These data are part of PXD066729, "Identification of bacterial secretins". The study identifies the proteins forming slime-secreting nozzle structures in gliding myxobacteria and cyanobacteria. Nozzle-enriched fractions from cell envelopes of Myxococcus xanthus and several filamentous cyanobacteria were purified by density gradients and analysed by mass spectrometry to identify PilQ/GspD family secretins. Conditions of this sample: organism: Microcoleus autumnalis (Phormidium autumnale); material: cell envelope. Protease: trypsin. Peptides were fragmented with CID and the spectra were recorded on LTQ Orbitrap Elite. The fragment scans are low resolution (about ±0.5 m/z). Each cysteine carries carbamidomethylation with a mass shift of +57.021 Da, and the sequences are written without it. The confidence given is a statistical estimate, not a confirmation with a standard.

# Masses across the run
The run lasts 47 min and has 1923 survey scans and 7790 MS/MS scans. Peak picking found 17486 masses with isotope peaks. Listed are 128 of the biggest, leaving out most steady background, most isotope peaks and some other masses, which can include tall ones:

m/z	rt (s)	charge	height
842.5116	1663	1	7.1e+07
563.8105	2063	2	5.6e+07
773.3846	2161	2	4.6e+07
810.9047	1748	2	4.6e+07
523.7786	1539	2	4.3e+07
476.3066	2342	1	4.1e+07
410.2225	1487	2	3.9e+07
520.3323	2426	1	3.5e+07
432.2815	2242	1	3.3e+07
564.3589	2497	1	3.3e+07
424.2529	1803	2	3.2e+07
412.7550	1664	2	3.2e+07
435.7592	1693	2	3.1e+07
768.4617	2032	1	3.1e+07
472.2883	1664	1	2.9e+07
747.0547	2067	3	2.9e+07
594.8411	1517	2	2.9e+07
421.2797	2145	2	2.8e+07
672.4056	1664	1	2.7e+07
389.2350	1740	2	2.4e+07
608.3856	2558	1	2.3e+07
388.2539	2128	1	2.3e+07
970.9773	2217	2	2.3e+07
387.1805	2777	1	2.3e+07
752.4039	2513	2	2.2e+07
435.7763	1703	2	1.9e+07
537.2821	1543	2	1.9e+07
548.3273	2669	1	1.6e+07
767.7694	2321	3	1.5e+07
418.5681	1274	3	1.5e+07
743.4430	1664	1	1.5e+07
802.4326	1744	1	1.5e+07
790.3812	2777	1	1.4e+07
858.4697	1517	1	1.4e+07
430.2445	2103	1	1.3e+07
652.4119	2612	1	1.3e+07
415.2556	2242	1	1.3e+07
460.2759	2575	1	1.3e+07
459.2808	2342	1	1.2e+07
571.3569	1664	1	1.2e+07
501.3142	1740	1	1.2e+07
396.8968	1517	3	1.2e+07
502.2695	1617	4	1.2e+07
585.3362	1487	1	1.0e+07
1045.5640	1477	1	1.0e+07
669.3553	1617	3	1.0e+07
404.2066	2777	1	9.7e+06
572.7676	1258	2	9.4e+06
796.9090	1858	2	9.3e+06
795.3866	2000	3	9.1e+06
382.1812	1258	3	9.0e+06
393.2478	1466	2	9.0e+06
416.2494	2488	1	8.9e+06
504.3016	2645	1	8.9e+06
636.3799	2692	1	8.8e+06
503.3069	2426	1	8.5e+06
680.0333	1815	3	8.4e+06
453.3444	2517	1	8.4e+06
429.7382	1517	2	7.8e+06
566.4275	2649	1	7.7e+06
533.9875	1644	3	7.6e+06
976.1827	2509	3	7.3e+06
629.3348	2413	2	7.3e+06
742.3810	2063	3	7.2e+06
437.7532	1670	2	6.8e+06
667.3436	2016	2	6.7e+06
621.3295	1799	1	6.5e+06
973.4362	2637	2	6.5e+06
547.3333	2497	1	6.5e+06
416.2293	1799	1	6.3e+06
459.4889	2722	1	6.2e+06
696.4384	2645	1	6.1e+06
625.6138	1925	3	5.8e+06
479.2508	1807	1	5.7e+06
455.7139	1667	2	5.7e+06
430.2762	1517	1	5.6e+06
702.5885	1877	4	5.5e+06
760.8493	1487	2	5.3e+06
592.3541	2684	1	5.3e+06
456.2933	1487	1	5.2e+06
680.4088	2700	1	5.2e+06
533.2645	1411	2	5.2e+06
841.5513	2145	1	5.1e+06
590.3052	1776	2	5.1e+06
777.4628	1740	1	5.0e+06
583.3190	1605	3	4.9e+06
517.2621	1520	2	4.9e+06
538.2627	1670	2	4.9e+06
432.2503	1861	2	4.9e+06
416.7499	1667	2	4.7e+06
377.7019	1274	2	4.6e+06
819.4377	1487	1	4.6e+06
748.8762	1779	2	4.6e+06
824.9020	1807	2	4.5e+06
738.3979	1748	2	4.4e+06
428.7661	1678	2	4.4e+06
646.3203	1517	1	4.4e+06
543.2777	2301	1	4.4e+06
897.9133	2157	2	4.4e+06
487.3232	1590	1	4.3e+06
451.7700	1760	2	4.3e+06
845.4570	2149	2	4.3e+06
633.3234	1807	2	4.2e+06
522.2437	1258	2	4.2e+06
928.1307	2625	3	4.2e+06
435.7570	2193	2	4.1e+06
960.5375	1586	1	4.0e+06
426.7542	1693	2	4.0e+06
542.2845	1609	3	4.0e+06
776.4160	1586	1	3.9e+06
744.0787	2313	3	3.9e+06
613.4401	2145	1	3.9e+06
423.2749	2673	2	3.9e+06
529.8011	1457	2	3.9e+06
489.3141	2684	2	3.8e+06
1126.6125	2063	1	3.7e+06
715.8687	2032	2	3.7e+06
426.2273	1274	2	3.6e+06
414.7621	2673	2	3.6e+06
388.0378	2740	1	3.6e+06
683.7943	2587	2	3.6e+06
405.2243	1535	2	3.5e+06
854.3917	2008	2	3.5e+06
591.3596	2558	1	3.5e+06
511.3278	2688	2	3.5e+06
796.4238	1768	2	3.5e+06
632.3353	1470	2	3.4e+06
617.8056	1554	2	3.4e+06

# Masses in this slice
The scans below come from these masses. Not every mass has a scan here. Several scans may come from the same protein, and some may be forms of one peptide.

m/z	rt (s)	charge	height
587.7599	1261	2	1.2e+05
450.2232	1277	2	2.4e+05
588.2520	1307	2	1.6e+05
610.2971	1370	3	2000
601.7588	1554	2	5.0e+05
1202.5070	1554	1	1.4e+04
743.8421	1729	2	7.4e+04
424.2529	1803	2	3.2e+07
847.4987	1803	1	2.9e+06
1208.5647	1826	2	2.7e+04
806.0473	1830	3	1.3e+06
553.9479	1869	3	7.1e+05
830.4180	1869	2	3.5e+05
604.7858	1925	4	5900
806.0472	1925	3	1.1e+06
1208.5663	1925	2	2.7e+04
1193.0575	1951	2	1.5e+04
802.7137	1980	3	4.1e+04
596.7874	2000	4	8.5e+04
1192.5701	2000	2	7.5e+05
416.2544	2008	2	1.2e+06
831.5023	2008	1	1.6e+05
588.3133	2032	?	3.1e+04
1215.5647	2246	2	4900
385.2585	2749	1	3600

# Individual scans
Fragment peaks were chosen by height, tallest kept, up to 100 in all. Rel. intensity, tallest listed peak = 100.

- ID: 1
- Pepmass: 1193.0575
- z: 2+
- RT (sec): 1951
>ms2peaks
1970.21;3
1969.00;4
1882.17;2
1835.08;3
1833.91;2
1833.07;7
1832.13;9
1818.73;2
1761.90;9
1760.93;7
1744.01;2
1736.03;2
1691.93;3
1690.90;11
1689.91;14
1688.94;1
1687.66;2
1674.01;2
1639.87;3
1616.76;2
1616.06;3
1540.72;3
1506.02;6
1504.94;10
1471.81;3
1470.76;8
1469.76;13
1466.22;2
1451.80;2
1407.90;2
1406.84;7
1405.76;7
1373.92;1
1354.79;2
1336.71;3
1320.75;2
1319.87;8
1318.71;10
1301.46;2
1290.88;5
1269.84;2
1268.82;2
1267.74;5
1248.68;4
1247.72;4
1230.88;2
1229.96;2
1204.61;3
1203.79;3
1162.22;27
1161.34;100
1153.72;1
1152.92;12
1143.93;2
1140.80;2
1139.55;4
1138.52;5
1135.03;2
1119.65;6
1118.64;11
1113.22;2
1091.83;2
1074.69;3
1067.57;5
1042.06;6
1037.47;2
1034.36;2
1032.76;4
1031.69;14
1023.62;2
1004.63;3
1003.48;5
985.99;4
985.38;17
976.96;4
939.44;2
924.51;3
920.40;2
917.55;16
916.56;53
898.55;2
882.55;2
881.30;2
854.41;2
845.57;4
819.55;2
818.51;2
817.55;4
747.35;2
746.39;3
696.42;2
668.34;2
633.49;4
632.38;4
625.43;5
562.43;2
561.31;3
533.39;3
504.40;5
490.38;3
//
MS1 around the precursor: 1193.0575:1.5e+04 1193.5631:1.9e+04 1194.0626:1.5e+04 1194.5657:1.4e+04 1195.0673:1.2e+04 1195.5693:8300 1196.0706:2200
Possible sequences: {"GM(ox)VLHAAGQWAESN(deam)AVLEEAER": "confident"}
Source protein: Lipoprotein (MXAN_5683, Q1D0K2, Myxococcus xanthus)
Ion assignments: {"y8": 916.56, "y18(2+)": 985.38, "y8 iso1": 917.55, "y9": 1031.69, "y15": 1689.91, "b14": 1469.76, "y10": 1118.64, "y15 iso1": 1690.90, "y13": 1504.94, "y12": 1318.71, "y17": 1832.13, "y16 iso1": 1761.90, "y12 iso1": 1319.87, "b14 iso1": 1470.76, "y16": 1760.93, "y17 iso1": 1833.07, "y13 iso1": 1506.02, "y10 iso1": 1119.65, "y4": 504.40, "b11": 1138.52, "b6": 625.43, "b10": 1067.57, "b12": 1267.74, "y11": 1247.72, "y9 iso1": 1032.76, "b11 iso1": 1139.55, "y11 iso1": 1248.68, "y7": 845.57, "y18": 1969.00, "b16": 1639.87, "y6": 746.39, "b13-H2O": 1336.71, "b15": 1540.72, "b7": 696.42, "b12 iso1": 1268.82, "b14-H2O": 1451.80}

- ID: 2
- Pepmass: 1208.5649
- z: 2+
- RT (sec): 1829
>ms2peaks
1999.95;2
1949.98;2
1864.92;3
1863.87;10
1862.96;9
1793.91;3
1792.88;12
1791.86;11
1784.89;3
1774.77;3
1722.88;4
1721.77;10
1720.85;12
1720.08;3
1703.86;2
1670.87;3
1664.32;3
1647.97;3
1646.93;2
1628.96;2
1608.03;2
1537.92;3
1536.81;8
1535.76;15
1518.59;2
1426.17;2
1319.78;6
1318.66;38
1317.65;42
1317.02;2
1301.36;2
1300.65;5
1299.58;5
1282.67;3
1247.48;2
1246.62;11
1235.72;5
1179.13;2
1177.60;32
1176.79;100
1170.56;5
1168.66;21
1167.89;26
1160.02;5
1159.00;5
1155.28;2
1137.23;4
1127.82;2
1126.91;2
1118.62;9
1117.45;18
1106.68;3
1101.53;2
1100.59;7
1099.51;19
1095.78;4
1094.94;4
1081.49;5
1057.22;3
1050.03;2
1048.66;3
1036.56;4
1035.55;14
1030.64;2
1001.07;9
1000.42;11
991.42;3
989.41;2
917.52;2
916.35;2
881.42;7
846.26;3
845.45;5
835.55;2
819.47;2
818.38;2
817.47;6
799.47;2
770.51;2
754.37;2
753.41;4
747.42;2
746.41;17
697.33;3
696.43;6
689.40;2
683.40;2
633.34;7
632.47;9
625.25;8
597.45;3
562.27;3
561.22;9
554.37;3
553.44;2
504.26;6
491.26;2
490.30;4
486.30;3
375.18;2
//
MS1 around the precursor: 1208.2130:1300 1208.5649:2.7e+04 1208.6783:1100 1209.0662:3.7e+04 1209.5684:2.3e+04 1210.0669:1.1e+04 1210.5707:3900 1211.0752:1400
Compared with scan 1, the neutral mass is about 31.01 Da heavier. Shared peaks include that scan's b6, b7, y4, y6 and y7. Moved by the same mass: that scan's b16 to 1670.87, y13 to 1535.76, y15 to 1720.85, y16 to 1791.86, y17 to 1862.96.
Possible sequences: {"GM(ox)VLHAAGQW(diox)AESNAVLEEAER": "fairly confident"}
Source protein: Lipoprotein (MXAN_5683, Q1D0K2, Myxococcus xanthus)
Ion assignments: {"y12": 1317.65, "y12 iso1": 1318.66, "b10": 1099.51, "y10": 1117.45, "y6": 746.41, "y13": 1535.76, "y16 iso1": 1792.88, "y15": 1720.85, "y11": 1246.62, "y18(2+)": 1000.42, "y16": 1791.86, "y17 iso1": 1863.87, "y15 iso1": 1721.77, "y17": 1862.96, "y10 iso1": 1118.62, "y13 iso1": 1536.81, "b6": 625.25, "b9": 881.42, "y5": 633.34, "b7": 696.43, "y4": 504.26, "b10-H2O": 1081.49, "y7": 845.45, "b12": 1299.58, "b11": 1170.56, "b8": 753.41, "a6": 597.45, "b16": 1670.87, "y7 iso1": 846.26, "b7 iso1": 697.33, "b12-NH3": 1282.67, "y20(2+)": 1106.68, "y16-NH3": 1774.77, "b5": 554.37, "y4-H2O": 486.30, "y3": 375.18, "y6 iso1": 747.42, "y15-NH3": 1703.86, "y11 iso1": 1247.48, "b8 iso1": 754.37, "y18": 1999.95, "y9": 1030.64}

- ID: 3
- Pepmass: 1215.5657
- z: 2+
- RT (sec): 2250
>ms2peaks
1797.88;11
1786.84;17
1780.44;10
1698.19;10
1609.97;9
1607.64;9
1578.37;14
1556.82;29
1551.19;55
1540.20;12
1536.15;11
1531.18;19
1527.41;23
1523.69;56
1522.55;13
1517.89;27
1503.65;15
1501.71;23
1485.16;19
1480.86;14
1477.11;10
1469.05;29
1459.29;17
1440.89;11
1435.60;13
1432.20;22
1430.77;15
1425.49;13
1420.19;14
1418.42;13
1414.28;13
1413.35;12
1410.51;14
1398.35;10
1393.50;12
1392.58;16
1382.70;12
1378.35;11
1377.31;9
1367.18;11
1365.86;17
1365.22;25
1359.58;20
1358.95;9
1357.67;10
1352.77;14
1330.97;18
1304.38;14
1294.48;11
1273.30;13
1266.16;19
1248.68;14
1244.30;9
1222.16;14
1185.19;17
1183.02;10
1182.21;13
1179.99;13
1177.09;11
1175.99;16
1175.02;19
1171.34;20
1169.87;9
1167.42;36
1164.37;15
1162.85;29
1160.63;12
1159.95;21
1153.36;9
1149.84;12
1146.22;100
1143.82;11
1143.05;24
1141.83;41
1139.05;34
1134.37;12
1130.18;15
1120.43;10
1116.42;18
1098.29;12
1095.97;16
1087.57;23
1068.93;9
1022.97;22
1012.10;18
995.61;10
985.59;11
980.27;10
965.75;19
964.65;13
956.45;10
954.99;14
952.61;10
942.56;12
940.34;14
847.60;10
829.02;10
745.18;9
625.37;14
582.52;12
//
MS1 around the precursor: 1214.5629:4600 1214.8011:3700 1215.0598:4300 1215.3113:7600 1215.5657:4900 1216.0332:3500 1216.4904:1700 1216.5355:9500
Possible sequences: no reliable match

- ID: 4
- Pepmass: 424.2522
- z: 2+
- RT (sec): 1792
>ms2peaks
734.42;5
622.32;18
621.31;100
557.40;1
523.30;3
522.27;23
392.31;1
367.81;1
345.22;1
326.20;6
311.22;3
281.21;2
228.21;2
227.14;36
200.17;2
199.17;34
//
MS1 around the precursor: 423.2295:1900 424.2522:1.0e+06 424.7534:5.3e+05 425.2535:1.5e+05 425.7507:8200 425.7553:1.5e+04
Possible sequences: {"LLVLM(ox)DK": "confident"}
Source protein: Lipoprotein (MXAN_5683, Q1D0K2, Myxococcus xanthus)
Ion assignments: {"y5": 621.31, "b2": 227.14, "a2": 199.17, "y4": 522.27, "y5 iso1": 622.32, "b3": 326.20, "y6": 734.42, "y4 iso1": 523.30, "y5(2+)": 311.22}

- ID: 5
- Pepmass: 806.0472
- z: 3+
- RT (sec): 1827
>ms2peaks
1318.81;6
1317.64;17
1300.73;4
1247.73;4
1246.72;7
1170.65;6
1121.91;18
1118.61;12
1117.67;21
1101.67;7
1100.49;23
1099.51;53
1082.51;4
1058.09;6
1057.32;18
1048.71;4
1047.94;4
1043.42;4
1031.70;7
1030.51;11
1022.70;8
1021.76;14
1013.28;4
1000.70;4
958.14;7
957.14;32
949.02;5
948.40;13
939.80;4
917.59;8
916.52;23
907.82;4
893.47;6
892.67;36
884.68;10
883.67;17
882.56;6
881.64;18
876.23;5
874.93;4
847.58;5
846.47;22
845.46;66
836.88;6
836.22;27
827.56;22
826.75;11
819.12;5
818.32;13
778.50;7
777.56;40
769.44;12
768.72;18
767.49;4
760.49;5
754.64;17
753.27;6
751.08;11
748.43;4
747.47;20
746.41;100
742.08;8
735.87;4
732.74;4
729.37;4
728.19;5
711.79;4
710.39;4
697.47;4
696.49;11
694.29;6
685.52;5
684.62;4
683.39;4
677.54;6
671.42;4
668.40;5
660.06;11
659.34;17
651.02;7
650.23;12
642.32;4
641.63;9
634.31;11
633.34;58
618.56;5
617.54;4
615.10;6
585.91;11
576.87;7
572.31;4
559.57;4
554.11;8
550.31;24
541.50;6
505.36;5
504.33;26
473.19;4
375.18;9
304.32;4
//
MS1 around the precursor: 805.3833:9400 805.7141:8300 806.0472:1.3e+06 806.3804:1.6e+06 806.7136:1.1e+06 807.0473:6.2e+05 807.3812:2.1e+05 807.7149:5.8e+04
Same neutral mass as scan 2, in a different charge state and at about the same time. The peaks in common include that scan's y5, y6, y7, y9, y10, y11, y12 and y18(2+).
Possible sequences: {"GM(ox)VLHAAGQW(diox)AESNAVLEEAER": "fairly confident"}
Source protein: Lipoprotein (MXAN_5683, Q1D0K2, Myxococcus xanthus)
Ion assignments: {"y6": 746.41, "y7": 845.46, "y5": 633.34, "b10": 1099.51, "b15-H2O(2+)": 777.56, "b17(2+)": 892.67, "b18(2+)": 957.14, "b16(2+)": 836.22, "y4": 504.33, "b10(2+)": 550.31, "b10 iso1": 1100.49, "y8": 916.52, "y7 iso1": 846.47, "y10": 1117.67, "y6 iso1": 747.47, "b21(2+)": 1121.91, "y19(2+) or b20(2+)": 1057.32, "y13(2+)": 768.72, "b17-H2O(2+)": 883.67, "y12(2+)": 659.34, "y12": 1317.64, "b19(2+)": 1021.76, "y10 iso1": 1118.61, "b12(2+) or y12-H2O(2+)": 650.23, "y9": 1030.51, "y5 iso1": 634.31, "b11(2+)": 585.91, "b7": 696.49, "b14(2+)": 751.08, "y3": 375.18, "y8 iso1": 917.59, "y11": 1246.72, "y9 iso1": 1031.70, "y12 iso1": 1318.81, "b11": 1170.65, "y4 iso1": 505.36, "y11 iso1": 1247.73, "b7 iso1": 697.47, "y18(2+)": 1000.70, "b10-NH3": 1082.51}

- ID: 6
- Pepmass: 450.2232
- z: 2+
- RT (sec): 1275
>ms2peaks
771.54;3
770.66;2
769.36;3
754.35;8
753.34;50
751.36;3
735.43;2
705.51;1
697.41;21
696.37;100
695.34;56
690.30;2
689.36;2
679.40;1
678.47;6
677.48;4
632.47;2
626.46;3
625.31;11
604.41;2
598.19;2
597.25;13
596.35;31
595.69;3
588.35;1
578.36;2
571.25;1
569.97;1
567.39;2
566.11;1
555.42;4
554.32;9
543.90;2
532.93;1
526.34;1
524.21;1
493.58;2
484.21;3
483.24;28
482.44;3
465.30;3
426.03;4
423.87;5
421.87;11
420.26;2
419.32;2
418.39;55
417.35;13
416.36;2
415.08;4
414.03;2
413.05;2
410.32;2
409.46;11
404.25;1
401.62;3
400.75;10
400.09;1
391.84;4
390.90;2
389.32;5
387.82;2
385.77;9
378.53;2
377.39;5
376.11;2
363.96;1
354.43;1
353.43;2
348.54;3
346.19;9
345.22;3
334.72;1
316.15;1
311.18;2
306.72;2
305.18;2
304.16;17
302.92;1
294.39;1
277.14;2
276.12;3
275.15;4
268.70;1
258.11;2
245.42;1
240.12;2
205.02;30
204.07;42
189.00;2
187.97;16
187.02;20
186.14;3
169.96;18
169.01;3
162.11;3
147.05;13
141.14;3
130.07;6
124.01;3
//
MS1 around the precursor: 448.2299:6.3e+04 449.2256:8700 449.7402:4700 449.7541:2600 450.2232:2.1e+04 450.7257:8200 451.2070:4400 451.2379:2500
Relative to scan 1, the neutral mass is about 1485.67 Da lighter. Shared peaks include that scan's b6 and b7. Shifted by that mass: scan 1's y15 to 204.07 (y2 here), y16 to 275.15 (y3 here), y17 to 346.19 (y4 here), y18 to 483.24 (y5 here).
Possible sequences: {"GM(ox)VLHAAGQ": "confident"}
Source protein: Lipoprotein (MXAN_5683, Q1D0K2, Myxococcus xanthus)
Ion assignments: {"b7": 696.37, "y7": 695.34, "b8": 753.34, "y2": 204.07, "y6": 596.35, "y5": 483.24, "b7 iso1": 697.41, "b2-H2O": 187.02, "b3": 304.16, "y6 iso1": 597.25, "b4": 417.35, "y1": 147.05, "b6": 625.31, "y8(2+)": 421.87, "b5": 554.32, "y4": 346.19, "b8 iso1": 754.35, "y1-NH3": 130.07, "b5 iso1": 555.42, "y3": 275.15, "y2-H2O": 186.14, "b6 iso1": 626.46, "y5 iso1": 484.21}

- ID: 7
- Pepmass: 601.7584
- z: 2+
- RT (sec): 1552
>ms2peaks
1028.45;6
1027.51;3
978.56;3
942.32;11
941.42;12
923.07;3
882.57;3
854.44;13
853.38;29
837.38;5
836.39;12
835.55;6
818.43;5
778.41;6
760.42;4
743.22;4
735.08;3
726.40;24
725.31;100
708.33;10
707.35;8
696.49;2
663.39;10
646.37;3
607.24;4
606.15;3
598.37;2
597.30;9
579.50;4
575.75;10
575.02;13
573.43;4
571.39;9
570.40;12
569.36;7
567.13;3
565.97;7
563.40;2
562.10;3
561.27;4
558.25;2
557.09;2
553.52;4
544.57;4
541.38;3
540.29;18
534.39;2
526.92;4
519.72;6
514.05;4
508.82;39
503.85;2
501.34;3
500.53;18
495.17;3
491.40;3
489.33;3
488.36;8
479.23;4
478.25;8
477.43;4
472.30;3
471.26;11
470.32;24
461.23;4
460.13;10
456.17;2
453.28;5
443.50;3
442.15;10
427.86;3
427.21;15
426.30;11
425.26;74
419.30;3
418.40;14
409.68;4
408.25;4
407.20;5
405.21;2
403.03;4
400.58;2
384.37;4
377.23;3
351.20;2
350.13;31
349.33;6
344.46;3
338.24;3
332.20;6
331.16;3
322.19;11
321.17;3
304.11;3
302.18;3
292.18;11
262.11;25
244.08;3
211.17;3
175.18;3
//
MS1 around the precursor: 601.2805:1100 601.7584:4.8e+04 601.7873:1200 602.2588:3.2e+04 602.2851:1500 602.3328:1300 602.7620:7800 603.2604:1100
Possible sequences: {"(fo)-SAYQQGDYSR": "fairly confident"}
Source protein: Lipoprotein (MXAN_5683, Q1D0K2, Myxococcus xanthus)
Ion assignments: {"y6": 725.31, "y3": 425.26, "y8(2+)": 508.82, "b3": 350.13, "y7": 853.38, "y2": 262.11, "y6 iso1": 726.40, "y4": 540.29, "y7(2+)": 427.21, "y7-H2O(2+)": 418.40, "y7 iso1": 854.44, "b8": 941.42, "y7-NH3": 836.39, "y3 iso1": 426.30, "a3": 322.19, "b6": 663.39, "b4-H2O": 460.13, "y6-NH3": 708.33, "y5": 597.30, "b4": 478.25, "y6-H2O": 707.35, "b7": 778.41, "b9": 1028.45, "b3-H2O": 332.20, "y7-NH3 iso1": 837.38, "y3-H2O": 407.20, "y4 iso1": 541.38, "y1": 175.18, "b3 iso1": 351.20, "y5 iso1": 598.37}

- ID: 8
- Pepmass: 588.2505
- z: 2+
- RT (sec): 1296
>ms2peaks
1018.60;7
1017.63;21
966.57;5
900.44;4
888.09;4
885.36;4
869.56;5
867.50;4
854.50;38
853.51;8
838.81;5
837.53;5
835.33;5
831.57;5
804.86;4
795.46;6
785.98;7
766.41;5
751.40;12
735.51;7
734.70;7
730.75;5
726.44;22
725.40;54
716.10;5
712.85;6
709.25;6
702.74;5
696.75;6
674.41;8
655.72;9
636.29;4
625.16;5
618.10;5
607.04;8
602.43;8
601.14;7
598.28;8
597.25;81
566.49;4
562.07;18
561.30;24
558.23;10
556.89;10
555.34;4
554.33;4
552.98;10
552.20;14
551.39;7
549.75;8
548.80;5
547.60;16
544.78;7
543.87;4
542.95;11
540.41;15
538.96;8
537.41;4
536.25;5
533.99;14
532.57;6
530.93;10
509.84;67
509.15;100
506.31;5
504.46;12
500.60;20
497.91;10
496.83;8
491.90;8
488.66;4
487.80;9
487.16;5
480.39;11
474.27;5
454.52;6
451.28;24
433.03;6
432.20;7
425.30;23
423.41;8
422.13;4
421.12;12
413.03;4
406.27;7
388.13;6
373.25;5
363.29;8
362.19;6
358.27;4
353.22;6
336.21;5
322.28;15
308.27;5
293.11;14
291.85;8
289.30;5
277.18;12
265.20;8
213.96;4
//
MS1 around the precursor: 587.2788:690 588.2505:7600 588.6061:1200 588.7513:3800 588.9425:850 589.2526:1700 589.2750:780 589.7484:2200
Relative to scan 7, the neutral mass is about 27.02 Da lighter. The peaks in common include that scan's y3, y4, y5, y6 and y8(2+). Moved by the same mass: scan 7's b4 to 451.28, b6 to 636.29, b7 to 751.40.
Possible sequences: {"SAYQ(deam)QGDYSR": "leaning", "SAYQQ(deam)GDYSR": "doubtful"}
Source protein: Lipoprotein (MXAN_5683, Q1D0K2, Myxococcus xanthus)
Ion assignments (best match): {"y8(2+)": 509.15, "y5": 597.25, "y6": 725.40, "y7": 854.50, "b5-H2O": 561.30, "b4": 451.28, "y3": 425.30, "y6 iso1": 726.44, "y8": 1017.63, "b3": 322.28, "y4": 540.41, "b7": 751.40, "y6(2+)": 363.29, "y5 iso1": 598.28, "y8 iso1": 1018.60, "a5": 551.39, "b6": 636.29}

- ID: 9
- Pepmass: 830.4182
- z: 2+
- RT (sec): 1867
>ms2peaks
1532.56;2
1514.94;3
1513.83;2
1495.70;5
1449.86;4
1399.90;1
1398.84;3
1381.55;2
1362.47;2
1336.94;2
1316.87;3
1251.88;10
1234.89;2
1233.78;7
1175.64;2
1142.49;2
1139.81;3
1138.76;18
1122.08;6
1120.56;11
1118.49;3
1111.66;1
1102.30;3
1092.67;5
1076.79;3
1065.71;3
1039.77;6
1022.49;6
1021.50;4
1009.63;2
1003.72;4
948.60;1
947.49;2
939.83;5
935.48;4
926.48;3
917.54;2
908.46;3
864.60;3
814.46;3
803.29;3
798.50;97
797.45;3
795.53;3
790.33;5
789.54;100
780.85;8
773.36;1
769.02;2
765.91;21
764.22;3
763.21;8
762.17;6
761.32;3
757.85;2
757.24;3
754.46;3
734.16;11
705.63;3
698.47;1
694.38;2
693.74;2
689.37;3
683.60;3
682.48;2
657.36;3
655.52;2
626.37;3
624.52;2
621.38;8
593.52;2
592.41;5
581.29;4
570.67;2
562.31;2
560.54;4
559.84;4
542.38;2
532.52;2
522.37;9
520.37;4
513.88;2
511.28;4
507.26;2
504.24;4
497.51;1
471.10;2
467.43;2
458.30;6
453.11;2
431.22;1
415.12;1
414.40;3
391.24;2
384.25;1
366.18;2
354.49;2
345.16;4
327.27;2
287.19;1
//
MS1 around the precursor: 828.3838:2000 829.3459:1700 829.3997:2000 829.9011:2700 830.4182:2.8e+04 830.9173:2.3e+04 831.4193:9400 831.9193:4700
Relative to scan 4, the neutral mass is about 812.33 Da heavier. Shared peaks include scan 4's y4 and y5. Shifted by that mass: that scan's b2 to 1039.77 (b9 here), b3 to 1138.76 (b10 here).
Possible sequences: {"EGPEQ(deam)DRLLVLM(ox)DK": "fairly confident"}
Source protein: Lipoprotein (MXAN_5683, Q1D0K2, Myxococcus xanthus)
Ion assignments: {"y13(2+)": 765.91, "b10": 1138.76, "b10-H2O": 1120.56, "b11": 1251.88, "y4": 522.37, "y5": 621.38, "b11-H2O": 1233.78, "b9": 1039.77, "b13-H2O": 1495.70, "b9-H2O": 1021.50, "y8": 1003.72, "b6": 657.36, "b7-H2O": 795.53, "b12": 1398.84, "b8": 926.48, "b8-H2O": 908.46, "b10 iso1": 1139.81, "b5": 542.38, "y3-H2O": 391.24, "b12 iso1": 1399.90}

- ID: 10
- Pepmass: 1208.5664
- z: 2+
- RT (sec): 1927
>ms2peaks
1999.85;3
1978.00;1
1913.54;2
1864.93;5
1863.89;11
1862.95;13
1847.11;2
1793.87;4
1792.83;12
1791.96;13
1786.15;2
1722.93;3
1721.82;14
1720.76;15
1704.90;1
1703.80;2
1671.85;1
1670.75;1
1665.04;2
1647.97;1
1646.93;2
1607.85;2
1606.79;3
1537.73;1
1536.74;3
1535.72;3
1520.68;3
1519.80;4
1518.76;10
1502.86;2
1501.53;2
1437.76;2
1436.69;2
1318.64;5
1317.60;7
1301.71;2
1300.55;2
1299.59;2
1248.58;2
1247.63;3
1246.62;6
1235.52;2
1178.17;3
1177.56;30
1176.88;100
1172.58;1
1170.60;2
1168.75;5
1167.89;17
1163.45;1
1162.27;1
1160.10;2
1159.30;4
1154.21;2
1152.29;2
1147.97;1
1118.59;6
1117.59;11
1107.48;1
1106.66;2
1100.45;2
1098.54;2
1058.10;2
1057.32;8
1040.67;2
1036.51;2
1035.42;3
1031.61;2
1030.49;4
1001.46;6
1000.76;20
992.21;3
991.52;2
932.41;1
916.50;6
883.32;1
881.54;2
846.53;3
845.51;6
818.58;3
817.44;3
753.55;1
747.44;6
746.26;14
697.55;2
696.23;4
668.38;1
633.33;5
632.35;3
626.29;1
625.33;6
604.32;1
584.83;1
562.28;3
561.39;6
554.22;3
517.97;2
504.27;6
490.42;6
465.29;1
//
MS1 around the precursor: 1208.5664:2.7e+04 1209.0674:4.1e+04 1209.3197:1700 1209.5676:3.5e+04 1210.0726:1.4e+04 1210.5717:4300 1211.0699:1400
The same neutral mass as scan 5, at another charge, but 2 min later. Shared peaks include that scan's y6, y7, y8, y9, y10, y11, y12 and y18(2+).
Possible sequences: {"GM(ox)VLHAAGQW(diox)AESNAVLEEAER": "fairly confident"}
Source protein: Lipoprotein (MXAN_5683, Q1D0K2, Myxococcus xanthus)
Ion assignments: {"y18(2+)": 1000.76, "y15": 1720.76, "y6": 746.26, "y15 iso1": 1721.82, "y17": 1862.95, "y16": 1791.96, "y16 iso1": 1792.83, "y17 iso1": 1863.89, "y10": 1117.59, "y13-NH3": 1518.76, "y12": 1317.60, "y8": 916.50, "b6": 625.33, "y7": 845.51, "y10 iso1": 1118.59, "y6 iso1": 747.44, "y4": 504.27, "y11": 1246.62, "y12 iso1": 1318.64, "y5": 633.33, "y13-NH3 iso1": 1519.80, "y9": 1030.49, "y13": 1535.72, "y13 iso1": 1536.74, "y11 iso1": 1247.63, "b5": 554.22, "y7 iso1": 846.53, "y18": 1999.85, "y18-H2O(2+)": 991.52, "y15-NH3": 1703.80, "y20(2+)": 1106.66, "y12-NH3": 1300.55, "y9 iso1": 1031.61, "b11": 1170.60, "y12-NH3 iso1": 1301.71, "y15-NH3 iso1": 1704.90, "b16 iso1": 1671.85, "b6 iso1": 626.29, "b16": 1670.75}

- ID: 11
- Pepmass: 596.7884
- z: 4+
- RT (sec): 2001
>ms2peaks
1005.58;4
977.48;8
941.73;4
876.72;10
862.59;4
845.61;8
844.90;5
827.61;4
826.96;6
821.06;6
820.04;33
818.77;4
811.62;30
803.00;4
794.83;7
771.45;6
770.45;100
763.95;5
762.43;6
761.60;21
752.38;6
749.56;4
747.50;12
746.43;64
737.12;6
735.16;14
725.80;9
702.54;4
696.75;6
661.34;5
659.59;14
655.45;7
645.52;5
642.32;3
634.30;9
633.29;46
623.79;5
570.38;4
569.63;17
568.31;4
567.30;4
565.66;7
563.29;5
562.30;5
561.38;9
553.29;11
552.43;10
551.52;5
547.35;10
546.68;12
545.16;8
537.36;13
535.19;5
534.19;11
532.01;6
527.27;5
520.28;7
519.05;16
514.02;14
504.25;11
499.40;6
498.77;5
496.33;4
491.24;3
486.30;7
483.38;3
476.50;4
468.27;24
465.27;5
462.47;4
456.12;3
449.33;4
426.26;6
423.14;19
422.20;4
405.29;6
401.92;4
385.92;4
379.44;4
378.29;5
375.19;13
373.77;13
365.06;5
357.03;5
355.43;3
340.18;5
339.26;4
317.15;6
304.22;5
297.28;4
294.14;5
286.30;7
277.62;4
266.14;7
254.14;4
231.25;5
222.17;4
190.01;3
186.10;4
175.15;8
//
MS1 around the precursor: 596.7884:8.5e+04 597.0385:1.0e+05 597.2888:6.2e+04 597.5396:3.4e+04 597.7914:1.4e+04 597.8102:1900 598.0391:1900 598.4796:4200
Relative to scan 2, the neutral mass is about 31.99 Da lighter. Shared peaks include scan 2's y3, y4, y5 and y6.
Possible sequences: {"GM(ox)VLHAAGQWAESNAVLEEAER": "confident"}
Source protein: Lipoprotein (MXAN_5683, Q1D0K2, Myxococcus xanthus)
Ion assignments: {"b15(2+)": 770.45, "y6": 746.43, "y5": 633.29, "b16(2+)": 820.04, "b15-H2O(2+)": 761.60, "y7(2+)": 423.14, "b11(2+)": 569.63, "y12(2+)": 659.59, "b14(2+)": 735.16, "y6(2+)": 373.77, "y3": 375.19, "y6 iso1": 747.50, "y4": 504.25, "b10(2+)": 534.19, "b17(2+)": 876.72, "b14-H2O(2+)": 725.80, "y1": 175.15}

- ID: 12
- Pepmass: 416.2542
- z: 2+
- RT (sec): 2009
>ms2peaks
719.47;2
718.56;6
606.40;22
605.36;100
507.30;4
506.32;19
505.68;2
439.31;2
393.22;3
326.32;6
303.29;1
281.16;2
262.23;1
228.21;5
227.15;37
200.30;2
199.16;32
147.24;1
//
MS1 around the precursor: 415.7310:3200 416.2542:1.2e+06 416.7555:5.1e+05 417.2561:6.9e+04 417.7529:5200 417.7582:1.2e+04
Compared with scan 4, this peptide measures about 16.00 Da lighter. Recurring here: that scan's b2 and b3. Moved by the same mass: scan 4's y4 to 506.32, y5 to 605.36, y6 to 718.56.
Possible sequences: {"LLVLMDK": "confident"}
Source protein: Lipoprotein (MXAN_5683, Q1D0K2, Myxococcus xanthus)
Ion assignments: {"y5": 605.36, "b2": 227.15, "a2": 199.16, "y5 iso1": 606.40, "y4": 506.32, "y6": 718.56, "b3": 326.32, "y4 iso1": 507.30, "y3": 393.22, "b4": 439.31, "y6 iso1": 719.47, "y2": 262.23, "y1": 147.24}

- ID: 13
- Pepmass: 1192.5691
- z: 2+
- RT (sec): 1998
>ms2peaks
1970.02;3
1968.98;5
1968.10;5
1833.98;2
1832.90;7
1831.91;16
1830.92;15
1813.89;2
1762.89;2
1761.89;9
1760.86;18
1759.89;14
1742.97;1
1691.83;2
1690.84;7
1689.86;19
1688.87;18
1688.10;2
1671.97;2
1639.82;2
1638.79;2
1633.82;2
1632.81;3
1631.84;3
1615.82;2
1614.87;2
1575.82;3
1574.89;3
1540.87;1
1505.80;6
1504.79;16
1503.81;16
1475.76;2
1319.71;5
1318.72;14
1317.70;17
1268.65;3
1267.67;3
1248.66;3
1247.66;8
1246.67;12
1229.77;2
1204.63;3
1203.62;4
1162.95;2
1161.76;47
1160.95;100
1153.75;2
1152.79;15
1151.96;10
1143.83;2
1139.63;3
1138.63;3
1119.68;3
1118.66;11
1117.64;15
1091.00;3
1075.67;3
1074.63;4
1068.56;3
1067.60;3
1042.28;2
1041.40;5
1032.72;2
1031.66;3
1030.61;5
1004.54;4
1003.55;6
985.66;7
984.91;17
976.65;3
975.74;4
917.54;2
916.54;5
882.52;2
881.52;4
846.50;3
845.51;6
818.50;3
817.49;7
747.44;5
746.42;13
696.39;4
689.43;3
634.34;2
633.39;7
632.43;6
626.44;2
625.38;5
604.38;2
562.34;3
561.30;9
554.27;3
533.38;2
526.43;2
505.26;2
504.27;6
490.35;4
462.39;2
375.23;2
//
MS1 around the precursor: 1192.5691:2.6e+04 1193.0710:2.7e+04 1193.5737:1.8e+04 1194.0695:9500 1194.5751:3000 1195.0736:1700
The same neutral mass as scan 11, in a different charge state and at about the same time. The peaks in common include scan 11's y3, y4, y5 and y6.
Possible sequences: {"GM(ox)VLHAAGQWAESNAVLEEAER": "confident"}
Source protein: Lipoprotein (MXAN_5683, Q1D0K2, Myxococcus xanthus)
Ion assignments: {"y15 iso1": 1689.86, "y15": 1688.87, "y16 iso1": 1760.86, "y12": 1317.70, "y18(2+)": 984.91, "y17 iso1": 1831.91, "y13 iso1": 1504.79, "y13": 1503.81, "y10": 1117.64, "y17": 1830.92, "y16": 1759.89, "y12 iso1": 1318.72, "y6": 746.42, "y11": 1246.67, "y10 iso1": 1118.66, "y11 iso1": 1247.66, "y5": 633.39, "y7": 845.51, "y4": 504.27, "y18 iso1": 1968.98, "y6 iso1": 747.44, "y9": 1030.61, "b6": 625.38, "y8": 916.54, "y18": 1968.10, "b7": 696.39, "b9": 881.52, "b12": 1267.67, "b11": 1138.63, "b5": 554.27, "y14 iso1": 1632.81, "b10": 1067.60, "y9 iso1": 1031.66, "y14": 1631.84, "b12 iso1": 1268.65, "y7 iso1": 846.50, "b11 iso1": 1139.63, "b16 iso1": 1639.82, "y14-NH3 iso1": 1615.82, "b16": 1638.79, "y8 iso1": 917.54, "y3": 375.23, "y5 iso1": 634.34, "b9 iso1": 882.52, "y14-NH3": 1614.87, "y4 iso1": 505.26, "y17-NH3": 1813.89, "b6 iso1": 626.44}

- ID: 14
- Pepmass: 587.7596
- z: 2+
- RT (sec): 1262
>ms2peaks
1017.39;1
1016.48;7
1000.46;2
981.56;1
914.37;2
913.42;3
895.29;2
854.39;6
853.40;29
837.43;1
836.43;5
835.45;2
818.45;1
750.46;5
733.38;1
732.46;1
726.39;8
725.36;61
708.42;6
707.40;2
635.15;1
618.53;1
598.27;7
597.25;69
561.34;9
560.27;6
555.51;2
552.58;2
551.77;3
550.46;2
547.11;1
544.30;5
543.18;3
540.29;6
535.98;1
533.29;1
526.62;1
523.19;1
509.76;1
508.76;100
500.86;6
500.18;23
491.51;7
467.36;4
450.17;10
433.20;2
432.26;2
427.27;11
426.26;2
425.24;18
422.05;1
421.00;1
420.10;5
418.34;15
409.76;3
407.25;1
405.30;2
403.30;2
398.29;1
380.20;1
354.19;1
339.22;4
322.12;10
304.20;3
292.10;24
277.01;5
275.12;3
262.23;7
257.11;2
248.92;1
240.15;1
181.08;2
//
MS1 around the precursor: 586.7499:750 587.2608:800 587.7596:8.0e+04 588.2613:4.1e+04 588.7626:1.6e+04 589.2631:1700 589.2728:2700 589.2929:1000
Compared with scan 7, the neutral mass is about 28.00 Da lighter. The peaks in common include that scan's y2, y3, y4, y5, y6, y7, y7(2+) and y8(2+). Moved by the same mass: scan 7's b3 to 322.12, b4 to 450.17, b7 to 750.46, b8 to 913.42, b9 to 1000.46.
Possible sequences: {"SAYQQGDYSR": "confident"}
Source protein: Lipoprotein (MXAN_5683, Q1D0K2, Myxococcus xanthus)
Ion assignments: {"y8(2+)": 508.76, "y5": 597.25, "y6": 725.36, "y7": 853.40, "y3": 425.24, "y7-H2O(2+)": 418.34, "y7(2+)": 427.27, "b4": 450.17, "b3": 322.12, "b5-NH3": 561.34, "y6 iso1": 726.39, "y5 iso1": 598.27, "y8": 1016.48, "y2": 262.23, "y6-NH3": 708.42, "y4": 540.29, "y7 iso1": 854.39, "b5-H2O": 560.27, "b7": 750.46, "y7-NH3": 836.43, "y9(2+)": 544.30, "b3-H2O": 304.20, "b8": 913.42, "y7-H2O": 835.45, "y6-H2O": 707.40, "b9": 1000.46, "y3 iso1": 426.26, "b8 iso1": 914.37, "y8 iso1": 1017.39, "y7-NH3 iso1": 837.43}

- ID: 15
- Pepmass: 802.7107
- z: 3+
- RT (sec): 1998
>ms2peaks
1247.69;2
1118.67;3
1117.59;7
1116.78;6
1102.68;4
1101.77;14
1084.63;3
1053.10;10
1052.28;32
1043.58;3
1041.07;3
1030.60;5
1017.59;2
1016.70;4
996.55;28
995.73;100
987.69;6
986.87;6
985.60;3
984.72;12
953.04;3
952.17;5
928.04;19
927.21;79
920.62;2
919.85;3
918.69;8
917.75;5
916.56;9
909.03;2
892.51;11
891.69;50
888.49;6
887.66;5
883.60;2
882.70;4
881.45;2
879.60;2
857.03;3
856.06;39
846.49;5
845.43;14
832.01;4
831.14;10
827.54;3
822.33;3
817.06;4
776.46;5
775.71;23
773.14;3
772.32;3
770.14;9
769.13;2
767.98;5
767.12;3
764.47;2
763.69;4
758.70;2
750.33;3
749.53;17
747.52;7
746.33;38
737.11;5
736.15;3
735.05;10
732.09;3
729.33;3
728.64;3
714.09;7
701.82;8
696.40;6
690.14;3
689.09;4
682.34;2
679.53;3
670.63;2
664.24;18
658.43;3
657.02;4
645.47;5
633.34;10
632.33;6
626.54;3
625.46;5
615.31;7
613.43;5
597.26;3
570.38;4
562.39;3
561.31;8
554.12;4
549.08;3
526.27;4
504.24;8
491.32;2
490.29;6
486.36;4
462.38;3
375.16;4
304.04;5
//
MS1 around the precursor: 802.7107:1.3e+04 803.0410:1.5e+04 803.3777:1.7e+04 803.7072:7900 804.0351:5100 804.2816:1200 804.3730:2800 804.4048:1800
Compared with scan 11, this peptide measures about 21.99 Da heavier. The peaks in common include that scan's y3, y4, y5 and y6. Shifted by that mass, divided by the ion's charge: that scan's b16(2+) to 831.14.
Possible sequences: {"GM(ox)VLHAAGQWAESNAVLEEAER with a sodium ion in place of a proton (+21.982 Da); the site is not settled": "fairly confident"}
Source protein: Lipoprotein (MXAN_5683, Q1D0K2, Myxococcus xanthus)
Ion assignments: {"y18(2+)": 995.73, "y17(2+)": 927.21, "y16(2+)": 891.69, "y15(2+)": 856.06, "y6": 746.33, "y19(2+) or b20(2+)": 1052.28, "y18(3+)": 664.24, "y20(2+)": 1101.77, "y7": 845.43, "y5": 633.34, "y20(3+)": 735.05, "b16(2+)": 831.14, "y8": 916.56, "y4": 504.24, "y10": 1117.59, "y5-H2O": 615.31, "y6 iso1": 747.52, "b7": 696.40, "y9": 1030.60, "y8 iso1": 917.75, "y7 iso1": 846.49, "y3": 375.16, "y10 iso1": 1118.67, "b9": 881.45}

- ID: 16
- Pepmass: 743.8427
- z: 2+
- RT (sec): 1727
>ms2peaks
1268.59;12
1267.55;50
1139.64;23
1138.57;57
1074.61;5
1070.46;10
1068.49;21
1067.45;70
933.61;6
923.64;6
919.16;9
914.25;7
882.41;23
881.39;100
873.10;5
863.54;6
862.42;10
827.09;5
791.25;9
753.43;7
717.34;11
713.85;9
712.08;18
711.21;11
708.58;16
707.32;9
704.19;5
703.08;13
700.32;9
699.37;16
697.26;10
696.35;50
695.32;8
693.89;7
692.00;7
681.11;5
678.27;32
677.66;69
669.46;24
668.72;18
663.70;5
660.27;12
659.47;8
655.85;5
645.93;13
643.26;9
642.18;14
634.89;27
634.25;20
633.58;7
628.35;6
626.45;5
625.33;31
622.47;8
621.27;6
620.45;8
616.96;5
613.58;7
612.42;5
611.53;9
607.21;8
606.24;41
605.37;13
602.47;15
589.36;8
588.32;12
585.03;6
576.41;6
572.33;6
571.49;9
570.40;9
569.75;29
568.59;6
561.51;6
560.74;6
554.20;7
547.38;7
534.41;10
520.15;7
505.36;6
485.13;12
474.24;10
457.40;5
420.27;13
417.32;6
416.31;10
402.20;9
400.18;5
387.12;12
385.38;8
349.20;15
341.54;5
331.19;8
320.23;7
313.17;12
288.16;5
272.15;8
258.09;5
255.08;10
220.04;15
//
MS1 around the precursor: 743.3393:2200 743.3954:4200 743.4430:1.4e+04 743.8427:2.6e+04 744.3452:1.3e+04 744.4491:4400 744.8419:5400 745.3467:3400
Against scan 6, the neutral mass is about 587.24 Da heavier. The peaks in common include scan 6's b5, b6, b7 and b8. Shifted by that mass: scan 6's y2 to 791.25 (y7 here), y3 to 862.42 (y8 here), y5 to 1070.46 (y10 here).
Possible sequences: {"GM(ox)VLHAAGQWAESN": "confident"}
Source protein: Lipoprotein (MXAN_5683, Q1D0K2, Myxococcus xanthus)
Ion assignments: {"b9": 881.39, "b10": 1067.45, "b13(2+)": 677.66, "b11": 1138.57, "b7": 696.35, "b12": 1267.55, "y5": 606.24, "b6": 625.33, "b9 iso1": 882.41, "b11 iso1": 1139.64, "b10 iso1": 1068.49, "y2": 220.04, "y3": 349.20, "y4": 420.27, "b12 iso1": 1268.59, "b10(2+)": 534.41, "y8": 862.42, "b7 iso1": 697.26, "y10": 1070.46, "y7": 791.25, "y4-H2O": 402.20, "b8": 753.43, "b5": 554.20, "b6 iso1": 626.45, "b4-NH3": 400.18}

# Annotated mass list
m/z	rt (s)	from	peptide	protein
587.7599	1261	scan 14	SAYQQGDYSR	Lipoprotein (Q1D0K2)
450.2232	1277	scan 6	GM(ox)VLHAAGQ	Lipoprotein (Q1D0K2)
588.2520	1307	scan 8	SAYQ(deam)QGDYSR (site uncertain)	Lipoprotein (Q1D0K2)
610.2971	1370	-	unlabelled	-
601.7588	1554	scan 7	(fo)-SAYQQGDYSR	Lipoprotein (Q1D0K2)
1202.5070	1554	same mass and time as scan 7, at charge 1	(fo)-SAYQQGDYSR	Lipoprotein (Q1D0K2)
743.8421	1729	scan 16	GM(ox)VLHAAGQWAESN	Lipoprotein (Q1D0K2)
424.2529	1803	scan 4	LLVLM(ox)DK	Lipoprotein (Q1D0K2)
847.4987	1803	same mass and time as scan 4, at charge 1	LLVLM(ox)DK	Lipoprotein (Q1D0K2)
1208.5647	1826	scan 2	GM(ox)VLHAAGQW(diox)AESNAVLEEAER	Lipoprotein (Q1D0K2)
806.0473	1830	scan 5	GM(ox)VLHAAGQW(diox)AESNAVLEEAER	Lipoprotein (Q1D0K2)
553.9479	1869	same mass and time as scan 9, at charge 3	EGPEQ(deam)DRLLVLM(ox)DK	Lipoprotein (Q1D0K2)
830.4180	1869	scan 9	EGPEQ(deam)DRLLVLM(ox)DK	Lipoprotein (Q1D0K2)
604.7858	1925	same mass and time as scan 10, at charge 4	GM(ox)VLHAAGQW(diox)AESNAVLEEAER	Lipoprotein (Q1D0K2)
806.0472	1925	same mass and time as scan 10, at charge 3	GM(ox)VLHAAGQW(diox)AESNAVLEEAER	Lipoprotein (Q1D0K2)
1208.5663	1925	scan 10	GM(ox)VLHAAGQW(diox)AESNAVLEEAER	Lipoprotein (Q1D0K2)
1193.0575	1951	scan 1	GM(ox)VLHAAGQWAESN(deam)AVLEEAER	Lipoprotein (Q1D0K2)
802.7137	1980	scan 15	GM(ox)VLHAAGQWAESNAVLEEAER and a sodium ion in place of a proton (+21.982 Da), position not fixed by the fragments	Lipoprotein (Q1D0K2)
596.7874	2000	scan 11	GM(ox)VLHAAGQWAESNAVLEEAER	Lipoprotein (Q1D0K2)
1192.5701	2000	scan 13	GM(ox)VLHAAGQWAESNAVLEEAER	Lipoprotein (Q1D0K2)
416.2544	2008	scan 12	LLVLMDK	Lipoprotein (Q1D0K2)
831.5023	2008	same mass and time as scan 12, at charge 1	LLVLMDK	Lipoprotein (Q1D0K2)
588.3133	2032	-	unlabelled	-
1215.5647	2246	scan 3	unlabelled	-
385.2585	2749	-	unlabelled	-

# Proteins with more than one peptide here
- Scans 1, 2, 4, 5, 6, 7, 8, 9, 10, 11, 12, 13, 14, 15 and 16: 6 peptides of Lipoprotein (MXAN_5683, Q1D0K2, Myxococcus xanthus). These scans cover residues 42-51 and 62-97 of its 418 residues.